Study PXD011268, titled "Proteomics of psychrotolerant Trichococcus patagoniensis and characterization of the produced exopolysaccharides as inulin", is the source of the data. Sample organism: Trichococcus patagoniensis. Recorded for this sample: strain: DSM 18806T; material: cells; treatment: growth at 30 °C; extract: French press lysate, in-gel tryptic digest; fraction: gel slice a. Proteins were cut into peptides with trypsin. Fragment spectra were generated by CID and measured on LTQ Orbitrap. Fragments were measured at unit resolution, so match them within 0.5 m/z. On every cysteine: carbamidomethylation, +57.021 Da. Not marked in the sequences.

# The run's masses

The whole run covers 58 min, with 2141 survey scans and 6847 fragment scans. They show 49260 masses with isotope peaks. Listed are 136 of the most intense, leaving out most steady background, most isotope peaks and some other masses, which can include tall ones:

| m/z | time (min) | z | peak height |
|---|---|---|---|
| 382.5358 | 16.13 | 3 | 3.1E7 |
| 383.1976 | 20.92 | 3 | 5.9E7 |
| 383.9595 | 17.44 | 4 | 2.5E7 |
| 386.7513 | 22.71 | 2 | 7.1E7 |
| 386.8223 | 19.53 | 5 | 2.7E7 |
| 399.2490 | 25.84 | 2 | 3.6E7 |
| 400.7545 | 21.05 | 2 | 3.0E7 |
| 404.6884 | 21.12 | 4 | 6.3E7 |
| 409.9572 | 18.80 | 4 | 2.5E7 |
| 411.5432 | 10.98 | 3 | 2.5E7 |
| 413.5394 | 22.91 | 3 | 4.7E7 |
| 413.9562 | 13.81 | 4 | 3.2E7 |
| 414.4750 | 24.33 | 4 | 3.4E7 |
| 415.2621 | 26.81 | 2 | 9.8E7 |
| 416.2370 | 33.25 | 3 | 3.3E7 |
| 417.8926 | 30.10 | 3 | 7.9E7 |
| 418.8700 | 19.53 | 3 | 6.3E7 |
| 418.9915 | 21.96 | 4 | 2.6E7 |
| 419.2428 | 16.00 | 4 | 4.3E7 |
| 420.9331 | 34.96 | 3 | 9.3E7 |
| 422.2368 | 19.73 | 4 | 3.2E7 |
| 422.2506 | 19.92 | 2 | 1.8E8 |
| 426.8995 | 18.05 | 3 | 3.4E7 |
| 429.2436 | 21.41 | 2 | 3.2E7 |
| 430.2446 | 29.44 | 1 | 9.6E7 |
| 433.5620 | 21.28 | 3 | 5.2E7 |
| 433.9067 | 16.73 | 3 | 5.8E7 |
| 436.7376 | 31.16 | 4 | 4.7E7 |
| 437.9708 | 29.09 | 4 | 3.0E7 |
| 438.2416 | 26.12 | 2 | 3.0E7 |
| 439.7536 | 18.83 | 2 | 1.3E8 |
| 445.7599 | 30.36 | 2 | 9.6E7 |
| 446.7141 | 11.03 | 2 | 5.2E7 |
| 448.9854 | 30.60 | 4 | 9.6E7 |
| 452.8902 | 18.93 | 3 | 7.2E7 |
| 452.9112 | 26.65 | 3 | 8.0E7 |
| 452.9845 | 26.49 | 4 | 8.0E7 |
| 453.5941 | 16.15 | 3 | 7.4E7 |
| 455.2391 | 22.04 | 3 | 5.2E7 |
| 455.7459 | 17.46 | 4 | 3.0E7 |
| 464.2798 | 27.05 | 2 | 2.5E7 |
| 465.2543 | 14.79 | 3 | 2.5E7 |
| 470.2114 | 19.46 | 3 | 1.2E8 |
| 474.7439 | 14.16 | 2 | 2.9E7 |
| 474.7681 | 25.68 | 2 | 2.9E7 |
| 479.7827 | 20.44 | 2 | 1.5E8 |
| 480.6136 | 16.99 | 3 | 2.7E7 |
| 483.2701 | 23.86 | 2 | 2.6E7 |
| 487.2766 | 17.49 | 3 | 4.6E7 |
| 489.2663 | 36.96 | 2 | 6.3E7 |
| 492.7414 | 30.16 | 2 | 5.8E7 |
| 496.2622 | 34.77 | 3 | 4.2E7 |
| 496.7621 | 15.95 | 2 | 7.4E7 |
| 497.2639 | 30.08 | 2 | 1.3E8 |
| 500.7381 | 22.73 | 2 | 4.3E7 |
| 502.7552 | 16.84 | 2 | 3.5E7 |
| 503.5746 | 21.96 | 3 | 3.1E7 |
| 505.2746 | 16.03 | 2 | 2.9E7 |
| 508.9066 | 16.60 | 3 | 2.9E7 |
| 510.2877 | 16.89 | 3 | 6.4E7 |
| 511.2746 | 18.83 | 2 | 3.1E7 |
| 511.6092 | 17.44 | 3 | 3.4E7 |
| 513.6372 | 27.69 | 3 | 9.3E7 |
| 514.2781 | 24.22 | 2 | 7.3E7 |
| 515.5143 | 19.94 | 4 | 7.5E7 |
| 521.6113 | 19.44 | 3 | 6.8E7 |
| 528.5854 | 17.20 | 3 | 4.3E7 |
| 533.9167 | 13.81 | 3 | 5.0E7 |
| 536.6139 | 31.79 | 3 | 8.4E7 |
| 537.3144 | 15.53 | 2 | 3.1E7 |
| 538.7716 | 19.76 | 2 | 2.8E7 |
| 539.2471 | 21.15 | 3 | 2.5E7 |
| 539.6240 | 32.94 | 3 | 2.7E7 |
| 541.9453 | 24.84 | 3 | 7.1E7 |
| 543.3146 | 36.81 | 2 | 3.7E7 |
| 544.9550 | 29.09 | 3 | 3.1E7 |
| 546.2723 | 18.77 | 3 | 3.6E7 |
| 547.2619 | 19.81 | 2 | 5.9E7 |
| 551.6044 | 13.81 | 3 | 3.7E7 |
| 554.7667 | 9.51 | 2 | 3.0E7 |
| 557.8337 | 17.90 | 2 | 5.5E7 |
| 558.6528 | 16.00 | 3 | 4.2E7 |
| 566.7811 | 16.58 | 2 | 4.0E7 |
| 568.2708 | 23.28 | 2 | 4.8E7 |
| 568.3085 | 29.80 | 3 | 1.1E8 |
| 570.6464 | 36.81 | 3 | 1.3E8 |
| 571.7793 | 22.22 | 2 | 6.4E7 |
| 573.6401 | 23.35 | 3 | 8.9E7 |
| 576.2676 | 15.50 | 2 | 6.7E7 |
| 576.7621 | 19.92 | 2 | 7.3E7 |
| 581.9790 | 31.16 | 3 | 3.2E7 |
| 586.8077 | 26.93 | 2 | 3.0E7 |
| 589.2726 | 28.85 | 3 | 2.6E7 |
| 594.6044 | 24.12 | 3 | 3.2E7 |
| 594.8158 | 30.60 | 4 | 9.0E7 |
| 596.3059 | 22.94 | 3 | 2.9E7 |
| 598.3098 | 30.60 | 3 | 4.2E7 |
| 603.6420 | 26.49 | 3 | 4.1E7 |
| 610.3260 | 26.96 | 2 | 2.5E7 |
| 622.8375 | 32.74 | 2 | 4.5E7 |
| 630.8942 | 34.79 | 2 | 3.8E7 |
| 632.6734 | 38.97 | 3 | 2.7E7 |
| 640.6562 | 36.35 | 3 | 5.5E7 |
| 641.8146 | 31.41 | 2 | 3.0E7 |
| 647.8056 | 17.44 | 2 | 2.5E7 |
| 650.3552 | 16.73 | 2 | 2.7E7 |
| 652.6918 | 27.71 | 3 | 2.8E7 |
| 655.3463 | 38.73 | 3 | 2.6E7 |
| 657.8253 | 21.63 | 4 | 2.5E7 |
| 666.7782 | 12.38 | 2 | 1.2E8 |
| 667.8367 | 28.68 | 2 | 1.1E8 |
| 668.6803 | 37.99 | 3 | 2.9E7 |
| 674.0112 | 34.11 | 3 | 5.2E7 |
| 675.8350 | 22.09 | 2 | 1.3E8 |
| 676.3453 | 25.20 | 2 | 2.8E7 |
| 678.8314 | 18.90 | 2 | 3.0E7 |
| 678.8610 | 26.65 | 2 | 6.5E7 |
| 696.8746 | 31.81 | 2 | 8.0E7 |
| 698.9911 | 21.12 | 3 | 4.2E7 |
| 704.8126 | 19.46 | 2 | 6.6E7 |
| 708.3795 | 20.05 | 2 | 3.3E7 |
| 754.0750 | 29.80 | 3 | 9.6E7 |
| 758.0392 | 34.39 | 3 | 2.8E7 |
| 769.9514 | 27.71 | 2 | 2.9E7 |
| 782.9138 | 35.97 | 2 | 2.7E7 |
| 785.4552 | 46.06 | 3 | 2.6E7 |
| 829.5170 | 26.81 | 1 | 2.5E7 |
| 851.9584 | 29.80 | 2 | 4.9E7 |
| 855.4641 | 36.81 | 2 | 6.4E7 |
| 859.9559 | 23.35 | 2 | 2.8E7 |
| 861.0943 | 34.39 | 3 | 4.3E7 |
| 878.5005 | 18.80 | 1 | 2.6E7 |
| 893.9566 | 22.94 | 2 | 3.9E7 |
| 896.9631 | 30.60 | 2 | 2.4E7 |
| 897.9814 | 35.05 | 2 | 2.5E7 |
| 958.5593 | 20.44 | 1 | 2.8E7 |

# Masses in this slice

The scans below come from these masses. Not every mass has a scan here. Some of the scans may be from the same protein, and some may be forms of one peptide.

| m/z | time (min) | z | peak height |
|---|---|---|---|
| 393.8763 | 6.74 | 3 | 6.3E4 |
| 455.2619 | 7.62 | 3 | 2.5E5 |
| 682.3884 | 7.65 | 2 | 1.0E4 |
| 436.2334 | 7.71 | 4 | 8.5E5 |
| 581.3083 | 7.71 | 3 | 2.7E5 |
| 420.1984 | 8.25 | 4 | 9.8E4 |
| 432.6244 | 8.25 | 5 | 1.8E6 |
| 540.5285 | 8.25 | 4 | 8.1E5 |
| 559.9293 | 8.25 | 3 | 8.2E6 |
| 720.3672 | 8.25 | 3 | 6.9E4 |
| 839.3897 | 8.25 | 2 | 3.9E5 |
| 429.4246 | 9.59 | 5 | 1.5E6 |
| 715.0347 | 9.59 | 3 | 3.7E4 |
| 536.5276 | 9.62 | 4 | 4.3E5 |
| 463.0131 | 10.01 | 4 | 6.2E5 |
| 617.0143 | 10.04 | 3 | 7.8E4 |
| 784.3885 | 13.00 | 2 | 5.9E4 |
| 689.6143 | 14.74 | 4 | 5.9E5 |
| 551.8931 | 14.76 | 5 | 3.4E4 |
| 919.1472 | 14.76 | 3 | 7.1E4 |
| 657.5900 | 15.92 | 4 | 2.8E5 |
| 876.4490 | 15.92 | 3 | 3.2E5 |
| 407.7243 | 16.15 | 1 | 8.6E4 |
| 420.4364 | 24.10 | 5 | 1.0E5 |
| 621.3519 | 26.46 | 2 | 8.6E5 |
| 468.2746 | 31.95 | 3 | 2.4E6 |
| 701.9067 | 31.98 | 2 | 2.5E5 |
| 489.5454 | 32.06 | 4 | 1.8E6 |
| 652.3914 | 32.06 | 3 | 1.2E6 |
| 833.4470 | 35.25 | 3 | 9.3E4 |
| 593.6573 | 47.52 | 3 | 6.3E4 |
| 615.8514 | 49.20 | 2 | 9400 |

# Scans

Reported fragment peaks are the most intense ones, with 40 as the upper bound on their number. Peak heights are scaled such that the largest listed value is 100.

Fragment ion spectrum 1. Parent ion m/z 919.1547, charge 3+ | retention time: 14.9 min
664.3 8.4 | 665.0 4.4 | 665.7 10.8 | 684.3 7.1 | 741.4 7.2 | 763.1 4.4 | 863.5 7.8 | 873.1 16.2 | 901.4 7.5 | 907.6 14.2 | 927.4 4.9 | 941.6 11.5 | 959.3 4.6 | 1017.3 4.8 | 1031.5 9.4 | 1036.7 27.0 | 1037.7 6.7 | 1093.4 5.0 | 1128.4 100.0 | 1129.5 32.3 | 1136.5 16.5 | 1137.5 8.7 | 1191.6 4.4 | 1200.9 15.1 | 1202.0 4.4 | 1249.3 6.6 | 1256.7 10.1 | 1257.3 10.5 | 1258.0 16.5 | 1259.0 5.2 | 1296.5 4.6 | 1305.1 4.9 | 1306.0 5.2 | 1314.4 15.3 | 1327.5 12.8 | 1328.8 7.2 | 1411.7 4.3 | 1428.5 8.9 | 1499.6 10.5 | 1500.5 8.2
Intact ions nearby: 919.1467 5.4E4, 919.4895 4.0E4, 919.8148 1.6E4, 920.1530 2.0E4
Proposed peptide: KLNQSISSTAGNQVAKPSAPQSNATQK
Reliability: 0.99
From: Translation initiation factor IF-2 (infB, A0A2T5IKA0)
Peaks accounted for:
- y13^2+, 664.3
- b13^2+, 665.7
- b6, 684.3
- b15-18^2+, 741.4
- y8, 873.1
- y9-17, 927.4
- b9, 959.3
- y10, 1031.5
- y21^2+, 1036.7
- y11, 1128.4
- y11 13C, 1129.5
- y23^2+, 1136.5
- y24-18^2+, 1191.6
- y24^2+, 1200.9
- y12, 1256.7
- y25^2+, 1258.0
- y26^2+, 1314.4
- y13, 1327.5
- b14, 1428.5
- b15, 1499.6
- b15 13C, 1500.5

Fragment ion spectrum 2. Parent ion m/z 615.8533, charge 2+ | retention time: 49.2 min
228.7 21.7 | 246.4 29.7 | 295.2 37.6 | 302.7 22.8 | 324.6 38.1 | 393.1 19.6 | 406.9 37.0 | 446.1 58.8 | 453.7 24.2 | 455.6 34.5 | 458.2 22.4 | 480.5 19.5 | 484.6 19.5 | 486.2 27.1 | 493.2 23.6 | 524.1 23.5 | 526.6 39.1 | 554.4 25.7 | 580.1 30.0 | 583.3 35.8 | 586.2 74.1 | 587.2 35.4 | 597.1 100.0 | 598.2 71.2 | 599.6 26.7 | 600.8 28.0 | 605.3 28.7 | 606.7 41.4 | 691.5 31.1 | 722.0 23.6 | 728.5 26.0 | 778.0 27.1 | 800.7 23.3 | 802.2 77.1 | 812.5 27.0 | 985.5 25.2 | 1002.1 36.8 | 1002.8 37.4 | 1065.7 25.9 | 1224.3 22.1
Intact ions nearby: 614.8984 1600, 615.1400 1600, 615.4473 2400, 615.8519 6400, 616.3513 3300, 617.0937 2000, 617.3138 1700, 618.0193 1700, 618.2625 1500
Proposed peptide: DLSIGDLASLVK
Reliability: 0.99
From: GDP-L-fucose synthase (fcl, A0A2T5IQ35)
Peaks accounted for:
- y4, 446.1
- a5 or y9^2+, 458.2
- b5, 486.2
- parent-18^2+, 606.7
- y8, 802.2
- b10, 985.5
- y10, 1002.8

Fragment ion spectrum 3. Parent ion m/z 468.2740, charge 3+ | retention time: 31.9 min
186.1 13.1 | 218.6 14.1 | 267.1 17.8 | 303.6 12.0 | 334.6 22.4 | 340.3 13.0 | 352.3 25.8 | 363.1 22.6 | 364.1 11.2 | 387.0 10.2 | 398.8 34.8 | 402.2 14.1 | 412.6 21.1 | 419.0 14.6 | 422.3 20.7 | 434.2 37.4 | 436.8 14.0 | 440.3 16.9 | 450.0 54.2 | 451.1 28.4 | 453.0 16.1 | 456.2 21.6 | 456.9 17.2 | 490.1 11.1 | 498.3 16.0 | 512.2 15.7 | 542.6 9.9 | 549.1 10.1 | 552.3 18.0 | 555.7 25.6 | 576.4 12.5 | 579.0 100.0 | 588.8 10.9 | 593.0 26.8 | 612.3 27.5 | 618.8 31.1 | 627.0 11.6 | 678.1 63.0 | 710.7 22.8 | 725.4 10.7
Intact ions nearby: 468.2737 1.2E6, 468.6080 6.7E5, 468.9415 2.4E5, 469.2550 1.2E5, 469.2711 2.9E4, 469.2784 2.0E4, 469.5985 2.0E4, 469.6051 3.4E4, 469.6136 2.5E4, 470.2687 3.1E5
Proposed peptide: IIRDNIVIFDGK
Reliability: 0.98
From: Translation initiation factor IF-2 (infB, A0A2T5IKA0)
Peaks accounted for:
- b6^2+, 363.1
- y8^2+, 453.0
- b4, 498.3
- y5, 579.0
- y10^2+, 588.8
- b5, 612.3
- y6, 678.1
- b6, 725.4

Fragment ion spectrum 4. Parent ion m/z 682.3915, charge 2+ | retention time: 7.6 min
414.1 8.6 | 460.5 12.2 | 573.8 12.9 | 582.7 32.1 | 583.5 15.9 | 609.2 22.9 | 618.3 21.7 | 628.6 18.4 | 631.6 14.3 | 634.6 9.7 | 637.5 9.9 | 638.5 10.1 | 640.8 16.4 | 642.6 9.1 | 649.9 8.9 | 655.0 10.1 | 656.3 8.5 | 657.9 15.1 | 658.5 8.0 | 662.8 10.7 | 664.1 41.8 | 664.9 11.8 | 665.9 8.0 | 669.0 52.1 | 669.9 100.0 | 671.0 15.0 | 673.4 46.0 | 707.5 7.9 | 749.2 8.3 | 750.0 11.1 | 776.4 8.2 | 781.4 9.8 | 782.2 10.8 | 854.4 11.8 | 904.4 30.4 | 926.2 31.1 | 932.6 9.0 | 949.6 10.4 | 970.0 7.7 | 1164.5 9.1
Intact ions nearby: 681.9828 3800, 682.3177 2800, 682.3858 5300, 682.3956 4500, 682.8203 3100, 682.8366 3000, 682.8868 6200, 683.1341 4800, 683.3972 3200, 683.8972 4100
Proposed peptide: KAPATGIHKPTDK
Reliability: 0.90
From: Translation initiation factor IF-2 (infB, A0A2T5IKA0)
Peaks accounted for:
- y4, 460.5
- y11^2+, 582.7
- y12^2+, 618.3
- parent-18^2+, 673.4
- y6-18, 707.5
- b8, 776.4
- b9, 904.4
- y11, 1164.5

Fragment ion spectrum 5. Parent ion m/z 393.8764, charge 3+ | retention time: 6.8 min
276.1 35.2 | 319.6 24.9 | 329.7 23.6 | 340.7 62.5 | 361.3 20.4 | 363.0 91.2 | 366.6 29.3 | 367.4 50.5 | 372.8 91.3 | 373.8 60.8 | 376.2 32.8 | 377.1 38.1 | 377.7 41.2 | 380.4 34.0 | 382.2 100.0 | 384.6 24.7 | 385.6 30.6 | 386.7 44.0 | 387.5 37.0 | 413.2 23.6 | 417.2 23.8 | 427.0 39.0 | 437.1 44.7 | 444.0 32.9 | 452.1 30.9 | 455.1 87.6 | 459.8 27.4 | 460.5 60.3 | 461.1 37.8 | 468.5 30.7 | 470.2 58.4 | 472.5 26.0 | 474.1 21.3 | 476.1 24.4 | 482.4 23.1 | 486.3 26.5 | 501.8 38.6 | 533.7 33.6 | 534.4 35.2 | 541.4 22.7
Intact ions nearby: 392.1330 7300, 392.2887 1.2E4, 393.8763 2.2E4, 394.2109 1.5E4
Proposed peptide: NKPSNPSPNPK
Reliability: 0.95
From: Translation initiation factor IF-2 (infB, A0A2T5IKA0)
Peaks accounted for:
- b6^2+, 319.6
- y7^2+, 377.1
- y4, 455.1
- b5, 541.4

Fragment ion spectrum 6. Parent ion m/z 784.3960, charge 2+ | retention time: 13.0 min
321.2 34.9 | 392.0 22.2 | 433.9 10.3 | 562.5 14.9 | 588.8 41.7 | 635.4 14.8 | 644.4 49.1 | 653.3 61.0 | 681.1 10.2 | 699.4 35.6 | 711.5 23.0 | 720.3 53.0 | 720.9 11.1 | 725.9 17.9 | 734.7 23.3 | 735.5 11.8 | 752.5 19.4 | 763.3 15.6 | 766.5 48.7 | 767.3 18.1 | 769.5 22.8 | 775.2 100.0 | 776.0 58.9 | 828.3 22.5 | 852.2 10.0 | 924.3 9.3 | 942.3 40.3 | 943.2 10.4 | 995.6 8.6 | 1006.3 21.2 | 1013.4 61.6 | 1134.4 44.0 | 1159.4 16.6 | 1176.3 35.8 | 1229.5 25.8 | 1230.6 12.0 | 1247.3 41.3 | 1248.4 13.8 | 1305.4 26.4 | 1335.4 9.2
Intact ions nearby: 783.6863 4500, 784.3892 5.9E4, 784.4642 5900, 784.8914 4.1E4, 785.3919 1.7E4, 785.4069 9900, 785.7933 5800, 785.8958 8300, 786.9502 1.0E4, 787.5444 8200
Proposed peptide: VYEYANEHKISSK
Reliability: 0.99
From: Translation initiation factor IF-2 (infB, A0A2T5IKA0)
Peaks accounted for:
- y3, 321.2
- b3, 392.0
- y4, 433.9
- y5, 562.5
- y10^2+, 588.8
- y11^2+, 653.3
- y6, 699.4
- y12-18^2+, 725.9
- y12^2+, 734.7
- parent-18^2+, 775.2
- y7, 828.3
- b7-17, 852.2
- y8-18, 924.3
- y8, 942.3
- y8 13C, 943.2
- b8, 1006.3
- y9, 1013.4
- b9, 1134.4
- y10-17, 1159.4
- y10, 1176.3
- b10-18, 1229.5
- b10-18 13C, 1230.6
- b10, 1247.3
- b10 13C, 1248.4
- y11, 1305.4

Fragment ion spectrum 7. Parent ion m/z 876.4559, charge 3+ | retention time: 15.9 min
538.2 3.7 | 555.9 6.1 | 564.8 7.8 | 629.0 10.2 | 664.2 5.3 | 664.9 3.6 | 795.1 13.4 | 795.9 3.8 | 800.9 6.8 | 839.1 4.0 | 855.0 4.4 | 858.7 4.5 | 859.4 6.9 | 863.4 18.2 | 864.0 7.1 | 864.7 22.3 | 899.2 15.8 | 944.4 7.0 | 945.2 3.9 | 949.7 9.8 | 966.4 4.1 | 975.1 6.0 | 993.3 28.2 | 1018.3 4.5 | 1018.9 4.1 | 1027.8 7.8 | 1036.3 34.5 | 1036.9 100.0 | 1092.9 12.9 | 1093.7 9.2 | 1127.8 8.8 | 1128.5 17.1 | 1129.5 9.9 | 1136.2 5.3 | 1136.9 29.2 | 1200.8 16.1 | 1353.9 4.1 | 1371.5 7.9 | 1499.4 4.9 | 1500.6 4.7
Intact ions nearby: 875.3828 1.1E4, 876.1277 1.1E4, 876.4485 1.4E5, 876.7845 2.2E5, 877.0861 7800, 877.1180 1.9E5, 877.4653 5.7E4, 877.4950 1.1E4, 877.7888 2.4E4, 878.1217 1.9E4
Compared with scan 1, this peptide measures about 128.10 Da lighter. Shared peaks include scan 1's y11, y13^2+, y21^2+, y23^2+ and y24^2+. Shifted by that mass: that scan's b15 to 1371.5 (b14 here).
Proposed peptide: LNQSISSTAGNQVAKPSAPQSNATQK
Reliability: 0.90
From: Translation initiation factor IF-2 (infB, A0A2T5IKA0)
Peaks accounted for:
- b5-18, 538.2
- y11^2+, 564.8
- y12^2+, 629.0
- y13^2+, 664.2
- y24^3+, 800.9
- y17^2+, 863.4
- y18^2+, 899.2
- y9, 944.4
- y9 13C, 945.2
- y19^2+, 949.7
- y20^2+, 993.3
- y21^2+, 1036.9
- y22^2+, 1092.9
- y23-18^2+ or y23-17^2+, 1127.8
- y11, 1128.5
- y11 13C, 1129.5
- y23^2+, 1136.9
- y24^2+, 1200.8
- b14, 1371.5

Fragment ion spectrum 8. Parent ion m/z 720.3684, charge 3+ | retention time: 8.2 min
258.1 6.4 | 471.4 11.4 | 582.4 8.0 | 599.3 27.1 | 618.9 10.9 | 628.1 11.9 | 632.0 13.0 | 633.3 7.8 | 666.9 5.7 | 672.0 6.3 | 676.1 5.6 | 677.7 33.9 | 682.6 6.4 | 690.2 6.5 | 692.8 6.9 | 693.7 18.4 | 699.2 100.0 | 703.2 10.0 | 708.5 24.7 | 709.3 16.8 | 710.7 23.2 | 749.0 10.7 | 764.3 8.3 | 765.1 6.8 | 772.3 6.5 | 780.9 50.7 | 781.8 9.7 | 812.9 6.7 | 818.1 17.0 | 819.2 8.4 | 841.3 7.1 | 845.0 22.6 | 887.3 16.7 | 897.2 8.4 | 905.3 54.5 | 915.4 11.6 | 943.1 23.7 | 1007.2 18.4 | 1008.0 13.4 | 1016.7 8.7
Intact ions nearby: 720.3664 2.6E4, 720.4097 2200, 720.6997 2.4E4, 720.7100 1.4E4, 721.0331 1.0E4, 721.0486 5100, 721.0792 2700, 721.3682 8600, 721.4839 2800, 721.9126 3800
Proposed peptide: M[Oxidation]NRVDSVSPNKSNDKPVQK
Reliability: 0.90
From: Translation initiation factor IF-2 (infB, A0A2T5IKA0)
Peaks accounted for:
- y2-17, 258.1
- y4, 471.4
- y5-17, 582.4
- y5, 599.3
- y11-18^2+, 618.9
- y11^2+, 628.1
- b5, 632.0
- y17^3+, 633.3
- y14^2+, 764.3
- b14^2+, 780.9
- y15-18^2+, 812.9
- b7, 818.1
- b7 13C, 819.2
- b15^2+, 845.0
- b8-18, 887.3
- b8, 905.3
- y8, 915.4
- b17^2+, 943.1
- b18^2+, 1007.2

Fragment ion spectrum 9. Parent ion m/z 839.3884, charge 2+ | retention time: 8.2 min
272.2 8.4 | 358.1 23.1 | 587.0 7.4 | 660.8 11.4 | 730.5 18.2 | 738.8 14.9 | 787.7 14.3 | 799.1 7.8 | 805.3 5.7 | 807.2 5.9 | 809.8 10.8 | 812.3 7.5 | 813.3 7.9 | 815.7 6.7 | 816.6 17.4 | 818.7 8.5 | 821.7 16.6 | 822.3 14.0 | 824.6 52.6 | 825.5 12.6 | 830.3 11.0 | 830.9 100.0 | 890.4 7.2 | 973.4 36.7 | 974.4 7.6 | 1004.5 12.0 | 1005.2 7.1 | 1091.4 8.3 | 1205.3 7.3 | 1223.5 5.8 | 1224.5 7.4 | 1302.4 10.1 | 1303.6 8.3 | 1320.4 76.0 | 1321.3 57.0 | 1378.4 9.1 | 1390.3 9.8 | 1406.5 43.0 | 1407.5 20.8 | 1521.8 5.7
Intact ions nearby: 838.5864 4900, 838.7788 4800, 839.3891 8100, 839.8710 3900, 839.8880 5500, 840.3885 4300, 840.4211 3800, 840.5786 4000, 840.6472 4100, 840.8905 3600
Proposed peptide: SNRPSYGQNSGGSNPR
Reliability: 0.99
From: Translation initiation factor IF-2 (infB, A0A2T5IKA0)
Peaks accounted for:
- y2, 272.2
- b3, 358.1
- y6, 587.0
- y13^2+, 660.8
- y14^2+, 738.8
- parent-18^2+, 830.3
- b8, 890.4
- y10, 973.4
- y10 13C, 974.4
- b9, 1004.5
- b10, 1091.4
- y12, 1223.5
- y13-18, 1302.4
- y13-18 13C, 1303.6
- y13, 1320.4
- y13 13C, 1321.3
- b14, 1406.5
- b14 13C, 1407.5

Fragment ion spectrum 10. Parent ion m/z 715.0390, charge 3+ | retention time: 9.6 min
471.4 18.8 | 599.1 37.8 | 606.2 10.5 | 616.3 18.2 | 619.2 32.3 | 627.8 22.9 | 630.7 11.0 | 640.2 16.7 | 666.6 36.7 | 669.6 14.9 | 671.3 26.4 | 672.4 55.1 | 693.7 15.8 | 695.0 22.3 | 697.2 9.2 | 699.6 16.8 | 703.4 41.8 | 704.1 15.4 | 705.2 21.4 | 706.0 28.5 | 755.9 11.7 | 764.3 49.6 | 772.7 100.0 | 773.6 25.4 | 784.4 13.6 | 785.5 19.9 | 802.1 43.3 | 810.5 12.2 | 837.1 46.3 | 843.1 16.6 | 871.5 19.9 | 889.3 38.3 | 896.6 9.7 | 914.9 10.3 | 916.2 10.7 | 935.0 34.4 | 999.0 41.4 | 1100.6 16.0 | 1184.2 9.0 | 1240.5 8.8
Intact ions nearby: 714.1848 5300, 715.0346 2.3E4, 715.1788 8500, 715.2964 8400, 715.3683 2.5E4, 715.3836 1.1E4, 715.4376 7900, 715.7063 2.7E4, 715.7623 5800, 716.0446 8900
Against scan 8, this peptide measures about 15.99 Da lighter. The peaks in common include that scan's y4, y5, y11^2+ and y14^2+. Moved by the same mass, divided by the ion's charge: that scan's b5 to 616.3, b7 to 802.1, b8 to 889.3, b14^2+ to 772.7, b15^2+ to 837.1.
Proposed peptide: MNRVDSVSPNKSNDKPVQK
Reliability: 0.99
From: Translation initiation factor IF-2 (infB, A0A2T5IKA0)
Peaks accounted for:
- y4, 471.4
- y5, 599.1
- b5, 616.3
- y11^2+, 627.8
- b18^3+, 666.6
- y12^2+, 671.3
- b6, 703.4
- y14^2+, 764.3
- b14^2+, 772.7
- b7-18, 784.4
- b7, 802.1
- b15^2+, 837.1
- y16^2+, 871.5
- b8, 889.3
- b17^2+, 935.0
- b18^2+, 999.0
- b10, 1100.6

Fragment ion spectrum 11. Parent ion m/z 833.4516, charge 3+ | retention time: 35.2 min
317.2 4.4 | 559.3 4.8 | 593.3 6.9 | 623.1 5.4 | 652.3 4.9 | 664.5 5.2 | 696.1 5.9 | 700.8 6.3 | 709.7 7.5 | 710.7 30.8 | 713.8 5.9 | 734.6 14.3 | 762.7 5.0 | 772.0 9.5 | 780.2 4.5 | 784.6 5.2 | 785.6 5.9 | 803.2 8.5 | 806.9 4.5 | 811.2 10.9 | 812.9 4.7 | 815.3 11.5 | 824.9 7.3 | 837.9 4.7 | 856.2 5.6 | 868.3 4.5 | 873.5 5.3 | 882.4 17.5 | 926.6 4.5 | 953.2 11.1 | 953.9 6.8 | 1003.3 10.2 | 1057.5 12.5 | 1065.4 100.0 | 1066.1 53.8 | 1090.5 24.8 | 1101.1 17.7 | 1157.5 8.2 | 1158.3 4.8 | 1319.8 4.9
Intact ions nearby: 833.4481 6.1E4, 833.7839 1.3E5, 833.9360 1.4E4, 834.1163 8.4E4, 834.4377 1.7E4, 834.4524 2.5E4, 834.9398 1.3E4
Proposed peptide: LAIAPTGSISYVNETSASLHPITR
Reliability: 0.60
Could also be: something unlisted (0.40)
From: Ribonucleoside-diphosphate reductase (C8U37_12321, A0A2T5IBP2), if the peptide is right
Peaks accounted for:
- y20^3+, 710.7
- y21^3+, 734.6
- y22^3+, 772.0
- y14-18^2+, 785.6
- b16^2+, 803.2
- y15^2+, 837.9
- b18^2+, 882.4
- b11-17 or y20-17^2+, 1057.5
- y20^2+, 1065.4
- y21^2+, 1101.1
- y22^2+, 1157.5

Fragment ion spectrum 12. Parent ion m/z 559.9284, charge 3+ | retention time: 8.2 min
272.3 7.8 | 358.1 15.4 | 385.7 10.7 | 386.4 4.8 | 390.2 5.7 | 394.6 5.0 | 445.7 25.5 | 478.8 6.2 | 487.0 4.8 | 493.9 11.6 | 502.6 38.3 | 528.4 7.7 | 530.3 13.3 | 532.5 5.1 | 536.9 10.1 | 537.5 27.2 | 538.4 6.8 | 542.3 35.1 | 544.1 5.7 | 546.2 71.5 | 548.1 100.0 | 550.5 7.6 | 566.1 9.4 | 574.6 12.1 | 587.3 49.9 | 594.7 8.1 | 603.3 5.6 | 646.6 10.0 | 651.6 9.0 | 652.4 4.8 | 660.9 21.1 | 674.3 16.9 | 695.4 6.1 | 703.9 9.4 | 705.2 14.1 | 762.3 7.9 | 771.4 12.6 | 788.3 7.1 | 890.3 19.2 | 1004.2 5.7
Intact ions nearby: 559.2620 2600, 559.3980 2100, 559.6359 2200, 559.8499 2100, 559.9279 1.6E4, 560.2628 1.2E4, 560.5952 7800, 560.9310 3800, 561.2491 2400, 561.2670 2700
Same neutral mass as scan 9, in a different charge state and at about the same time. Shared peaks include that scan's b3, b8, y2, y6 and y13^2+.
Proposed peptide: SNRPSYGQNSGGSNPR
Reliability: 0.99
From: Translation initiation factor IF-2 (infB, A0A2T5IKA0)
Peaks accounted for:
- y2, 272.3
- b3, 358.1
- y8-18^2+, 385.7
- y8^2+, 394.6
- b8^2+, 445.7
- b9-18^2+, 493.9
- b9^2+, 502.6
- y5, 530.3
- b5, 542.3
- b10^2+, 546.2
- b11-18^2+ or b11-17^2+, 566.1
- b11^2+, 574.6
- y6, 587.3
- b12-18^2+ or b12-17^2+, 594.7
- b13^2+, 646.6
- y13^2+, 660.9
- y7, 674.3
- b14^2+, 703.9
- b6, 705.2
- b7, 762.3
- y8, 788.3
- b8, 890.3

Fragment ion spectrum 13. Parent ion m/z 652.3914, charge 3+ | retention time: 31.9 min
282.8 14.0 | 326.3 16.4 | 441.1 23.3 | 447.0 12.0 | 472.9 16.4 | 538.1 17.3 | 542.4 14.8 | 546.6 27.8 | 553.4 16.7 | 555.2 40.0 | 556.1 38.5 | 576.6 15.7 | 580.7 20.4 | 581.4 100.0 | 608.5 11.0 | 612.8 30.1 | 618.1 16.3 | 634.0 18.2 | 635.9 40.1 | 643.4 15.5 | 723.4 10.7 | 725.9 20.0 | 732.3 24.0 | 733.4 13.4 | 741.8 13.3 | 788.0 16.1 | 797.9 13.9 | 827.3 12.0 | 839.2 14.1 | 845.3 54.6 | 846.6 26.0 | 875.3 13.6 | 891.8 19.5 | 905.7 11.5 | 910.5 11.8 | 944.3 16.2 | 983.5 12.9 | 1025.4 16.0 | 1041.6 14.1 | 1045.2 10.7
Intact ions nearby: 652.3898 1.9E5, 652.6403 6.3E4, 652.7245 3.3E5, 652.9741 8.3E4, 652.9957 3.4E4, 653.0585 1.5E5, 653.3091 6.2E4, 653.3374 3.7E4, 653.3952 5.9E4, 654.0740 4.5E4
Proposed peptide: LDKSKGPIATVLVQSGTLK
Reliability: 0.90
From: Translation initiation factor IF-2 (infB, A0A2T5IKA0)
Peaks accounted for:
- y9^2+, 472.9
- b12^2+, 612.8
- b14^2+, 725.9
- y7, 732.3
- y7 13C, 733.4
- b16^2+, 797.9
- y8-18, 827.3
- b8, 839.2
- y8, 845.3
- b9, 910.5
- y9, 944.3

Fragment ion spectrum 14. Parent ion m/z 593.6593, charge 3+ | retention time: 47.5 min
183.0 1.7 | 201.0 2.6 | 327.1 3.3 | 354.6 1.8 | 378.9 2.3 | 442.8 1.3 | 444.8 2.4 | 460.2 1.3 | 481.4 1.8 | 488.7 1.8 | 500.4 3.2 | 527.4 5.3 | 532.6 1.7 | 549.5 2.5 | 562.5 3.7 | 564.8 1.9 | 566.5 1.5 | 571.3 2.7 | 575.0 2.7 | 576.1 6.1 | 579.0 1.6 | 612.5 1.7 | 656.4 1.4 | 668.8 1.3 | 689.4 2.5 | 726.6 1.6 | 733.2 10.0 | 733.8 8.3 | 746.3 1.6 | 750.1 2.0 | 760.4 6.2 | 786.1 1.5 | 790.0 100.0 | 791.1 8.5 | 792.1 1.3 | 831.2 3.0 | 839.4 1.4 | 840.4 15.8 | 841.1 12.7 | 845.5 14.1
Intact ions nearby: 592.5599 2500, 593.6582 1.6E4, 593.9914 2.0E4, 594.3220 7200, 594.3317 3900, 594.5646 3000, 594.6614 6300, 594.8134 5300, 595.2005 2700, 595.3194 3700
Proposed peptide: VTLDNLFSSLKDGELK
Reliability: 0.99
From: Translation initiation factor IF-2 (infB, A0A2T5IKA0)
Peaks accounted for:
- b2, 201.0
- y10^2+, 562.5
- y6, 689.4
- y13^2+, 733.2
- b14^2+, 760.4
- y14^2+, 790.0
- y15^2+, 840.4

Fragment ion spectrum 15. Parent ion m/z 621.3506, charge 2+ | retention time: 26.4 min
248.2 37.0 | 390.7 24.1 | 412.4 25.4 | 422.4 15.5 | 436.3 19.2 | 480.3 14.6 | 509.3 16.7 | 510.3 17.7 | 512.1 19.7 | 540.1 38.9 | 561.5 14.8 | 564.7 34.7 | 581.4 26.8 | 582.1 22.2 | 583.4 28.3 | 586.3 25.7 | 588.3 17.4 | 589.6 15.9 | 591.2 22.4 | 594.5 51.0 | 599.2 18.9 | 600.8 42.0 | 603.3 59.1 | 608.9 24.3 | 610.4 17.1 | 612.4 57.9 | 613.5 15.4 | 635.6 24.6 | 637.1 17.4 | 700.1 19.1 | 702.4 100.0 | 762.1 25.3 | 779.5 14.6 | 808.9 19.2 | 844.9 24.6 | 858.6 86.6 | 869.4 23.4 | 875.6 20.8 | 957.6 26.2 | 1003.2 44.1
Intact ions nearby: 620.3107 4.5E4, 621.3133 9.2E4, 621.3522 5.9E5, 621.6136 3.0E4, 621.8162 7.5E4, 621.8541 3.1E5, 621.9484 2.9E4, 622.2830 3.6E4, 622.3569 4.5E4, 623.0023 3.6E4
Proposed peptide: IGGGVGVNLSNVR
Reliability: 0.90
From: Ribonucleoside-diphosphate reductase (C8U37_12321, A0A2T5IBP2)
Peaks accounted for:
- b7, 540.1
- y12^2+, 564.7
- y5, 588.3
- parent-18^2+, 612.4
- y6, 702.4
- y8, 858.6
- y9, 957.6

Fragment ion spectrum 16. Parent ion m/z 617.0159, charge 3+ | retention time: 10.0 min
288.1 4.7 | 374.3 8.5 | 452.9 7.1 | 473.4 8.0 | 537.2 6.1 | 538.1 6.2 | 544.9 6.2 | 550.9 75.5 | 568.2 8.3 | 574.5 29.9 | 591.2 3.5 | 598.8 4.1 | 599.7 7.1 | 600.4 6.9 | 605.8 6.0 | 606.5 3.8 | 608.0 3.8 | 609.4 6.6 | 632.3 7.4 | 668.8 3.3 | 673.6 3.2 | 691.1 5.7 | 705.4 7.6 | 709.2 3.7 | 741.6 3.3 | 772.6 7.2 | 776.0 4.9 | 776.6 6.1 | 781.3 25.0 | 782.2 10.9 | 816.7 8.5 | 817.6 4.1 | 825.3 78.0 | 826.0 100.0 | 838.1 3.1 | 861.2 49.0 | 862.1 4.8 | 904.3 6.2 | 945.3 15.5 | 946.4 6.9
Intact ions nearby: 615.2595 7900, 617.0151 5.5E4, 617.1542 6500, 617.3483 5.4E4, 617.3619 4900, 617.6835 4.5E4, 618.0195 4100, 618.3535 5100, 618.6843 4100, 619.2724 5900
Compared with scan 4, this peptide measures about 485.26 Da heavier. Shifted by that mass, divided by the ion's charge: scan 4's y4 to 945.3 (y8 here), y11^2+ to 825.3 (y15^2+ here), y12^2+ to 861.2 (y16^2+ here).
Proposed peptide: KAPATGIHKPTDKSELR
Reliability: 0.99
From: Translation initiation factor IF-2 (infB, A0A2T5IKA0)
Peaks accounted for:
- y2, 288.1
- y6^2+, 374.3
- b9^2+, 452.9
- y8^2+, 473.4
- y9^2+, 537.2
- y15^3+, 550.9
- y16-18^3+, 568.2
- y16^3+, 574.5
- y10^2+, 605.8
- b12^2+, 609.4
- y5, 632.3
- y12^2+, 691.1
- y13^2+, 741.6
- b15^2+, 781.3
- y15-18^2+ or y15-17^2+, 816.7
- y15^2+, 825.3
- b16^2+, 838.1
- y16^2+, 861.2
- y8, 945.3
- y8 13C, 946.4

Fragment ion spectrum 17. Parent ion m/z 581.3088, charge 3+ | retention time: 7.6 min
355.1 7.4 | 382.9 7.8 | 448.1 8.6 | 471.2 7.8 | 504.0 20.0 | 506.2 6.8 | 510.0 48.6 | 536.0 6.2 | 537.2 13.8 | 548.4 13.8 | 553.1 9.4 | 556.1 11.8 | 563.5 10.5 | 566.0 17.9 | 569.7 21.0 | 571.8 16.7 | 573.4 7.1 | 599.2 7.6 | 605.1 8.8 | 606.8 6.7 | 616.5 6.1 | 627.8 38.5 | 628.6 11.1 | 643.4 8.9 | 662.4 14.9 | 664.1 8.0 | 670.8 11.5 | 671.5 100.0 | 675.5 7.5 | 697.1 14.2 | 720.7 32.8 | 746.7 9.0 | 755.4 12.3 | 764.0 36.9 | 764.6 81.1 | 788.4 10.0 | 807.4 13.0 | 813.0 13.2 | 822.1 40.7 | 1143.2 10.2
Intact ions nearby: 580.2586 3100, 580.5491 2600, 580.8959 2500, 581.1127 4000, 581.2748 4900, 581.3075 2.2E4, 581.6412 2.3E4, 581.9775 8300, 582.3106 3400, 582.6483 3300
Against scan 10, the neutral mass is about 401.19 Da lighter. The peaks in common include scan 10's y4, y5, y11^2+, y12^2+ and y14^2+.
Proposed peptide: VDSVSPNKSNDKPVQK
Reliability: 0.90
From: Translation initiation factor IF-2 (infB, A0A2T5IKA0)
Peaks accounted for:
- y12^3+, 448.1
- y4, 471.2
- y14^3+, 510.0
- y15^3+, 548.4
- b11-18^2+, 563.5
- y5, 599.2
- y11^2+, 627.8
- y12-18^2+, 662.4
- y12^2+, 671.5
- y13^2+, 720.7
- y14-18^2+, 755.4
- y14^2+, 764.6
- y15-18^2+, 813.0
- y15^2+, 822.1

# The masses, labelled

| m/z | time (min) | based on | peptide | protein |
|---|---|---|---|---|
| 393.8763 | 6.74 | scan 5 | NKPSNPSPNPK | infB |
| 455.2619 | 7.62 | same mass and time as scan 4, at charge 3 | KAPATGIHKPTDK | infB |
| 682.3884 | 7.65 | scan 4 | KAPATGIHKPTDK | infB |
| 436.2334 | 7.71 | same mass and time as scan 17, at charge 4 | VDSVSPNKSNDKPVQK | infB |
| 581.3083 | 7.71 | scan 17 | VDSVSPNKSNDKPVQK | infB |
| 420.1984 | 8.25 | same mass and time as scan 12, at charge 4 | SNRPSYGQNSGGSNPR | infB |
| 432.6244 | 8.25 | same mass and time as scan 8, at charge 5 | M[Oxidation]NRVDSVSPNKSNDKPVQK | infB |
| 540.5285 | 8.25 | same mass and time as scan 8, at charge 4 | M[Oxidation]NRVDSVSPNKSNDKPVQK | infB |
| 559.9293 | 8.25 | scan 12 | SNRPSYGQNSGGSNPR | infB |
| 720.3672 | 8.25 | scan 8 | M[Oxidation]NRVDSVSPNKSNDKPVQK | infB |
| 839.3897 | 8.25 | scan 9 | SNRPSYGQNSGGSNPR | infB |
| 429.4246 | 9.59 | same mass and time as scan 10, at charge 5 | MNRVDSVSPNKSNDKPVQK | infB |
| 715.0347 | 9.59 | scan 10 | MNRVDSVSPNKSNDKPVQK | infB |
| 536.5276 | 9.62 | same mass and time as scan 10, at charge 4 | MNRVDSVSPNKSNDKPVQK | infB |
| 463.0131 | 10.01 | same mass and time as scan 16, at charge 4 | KAPATGIHKPTDKSELR | infB |
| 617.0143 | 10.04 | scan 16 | KAPATGIHKPTDKSELR | infB |
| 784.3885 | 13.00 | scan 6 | VYEYANEHKISSK | infB |
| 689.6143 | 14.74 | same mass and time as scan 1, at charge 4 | KLNQSISSTAGNQVAKPSAPQSNATQK | infB |
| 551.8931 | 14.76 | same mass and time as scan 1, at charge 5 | KLNQSISSTAGNQVAKPSAPQSNATQK | infB |
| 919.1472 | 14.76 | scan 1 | KLNQSISSTAGNQVAKPSAPQSNATQK | infB |
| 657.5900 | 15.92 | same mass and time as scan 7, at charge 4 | LNQSISSTAGNQVAKPSAPQSNATQK | infB |
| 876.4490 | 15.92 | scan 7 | LNQSISSTAGNQVAKPSAPQSNATQK | infB |
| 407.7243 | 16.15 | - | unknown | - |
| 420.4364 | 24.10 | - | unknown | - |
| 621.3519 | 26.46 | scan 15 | IGGGVGVNLSNVR | Ribonucleoside-diphosphate reductase (A0A2T5IBP2) |
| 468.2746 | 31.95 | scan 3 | IIRDNIVIFDGK | infB |
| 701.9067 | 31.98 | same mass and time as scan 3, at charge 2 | IIRDNIVIFDGK | infB |
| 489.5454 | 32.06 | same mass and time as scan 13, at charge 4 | LDKSKGPIATVLVQSGTLK | infB |
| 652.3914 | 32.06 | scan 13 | LDKSKGPIATVLVQSGTLK | infB |
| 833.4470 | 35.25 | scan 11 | LAIAPTGSISYVNETSASLHPITR (uncertain) | Ribonucleoside-diphosphate reductase (A0A2T5IBP2), if the peptide is right |
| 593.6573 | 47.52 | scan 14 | VTLDNLFSSLKDGELK | infB |
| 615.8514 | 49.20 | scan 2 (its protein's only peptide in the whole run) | DLSIGDLASLVK | fcl (rests on one peptide) |

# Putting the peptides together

- Scans 1, 3, 4, 5, 6, 7, 8, 9, 10, 12, 13, 14, 16 and 17: 12 peptides of Translation initiation factor IF-2 (infB, A0A2T5IKA0). These scans cover residues 6-18, 45-71, 79-95, 102-112, 148-166, 180-195, 504-522, 602-617 and 760-771 of its 817 residues.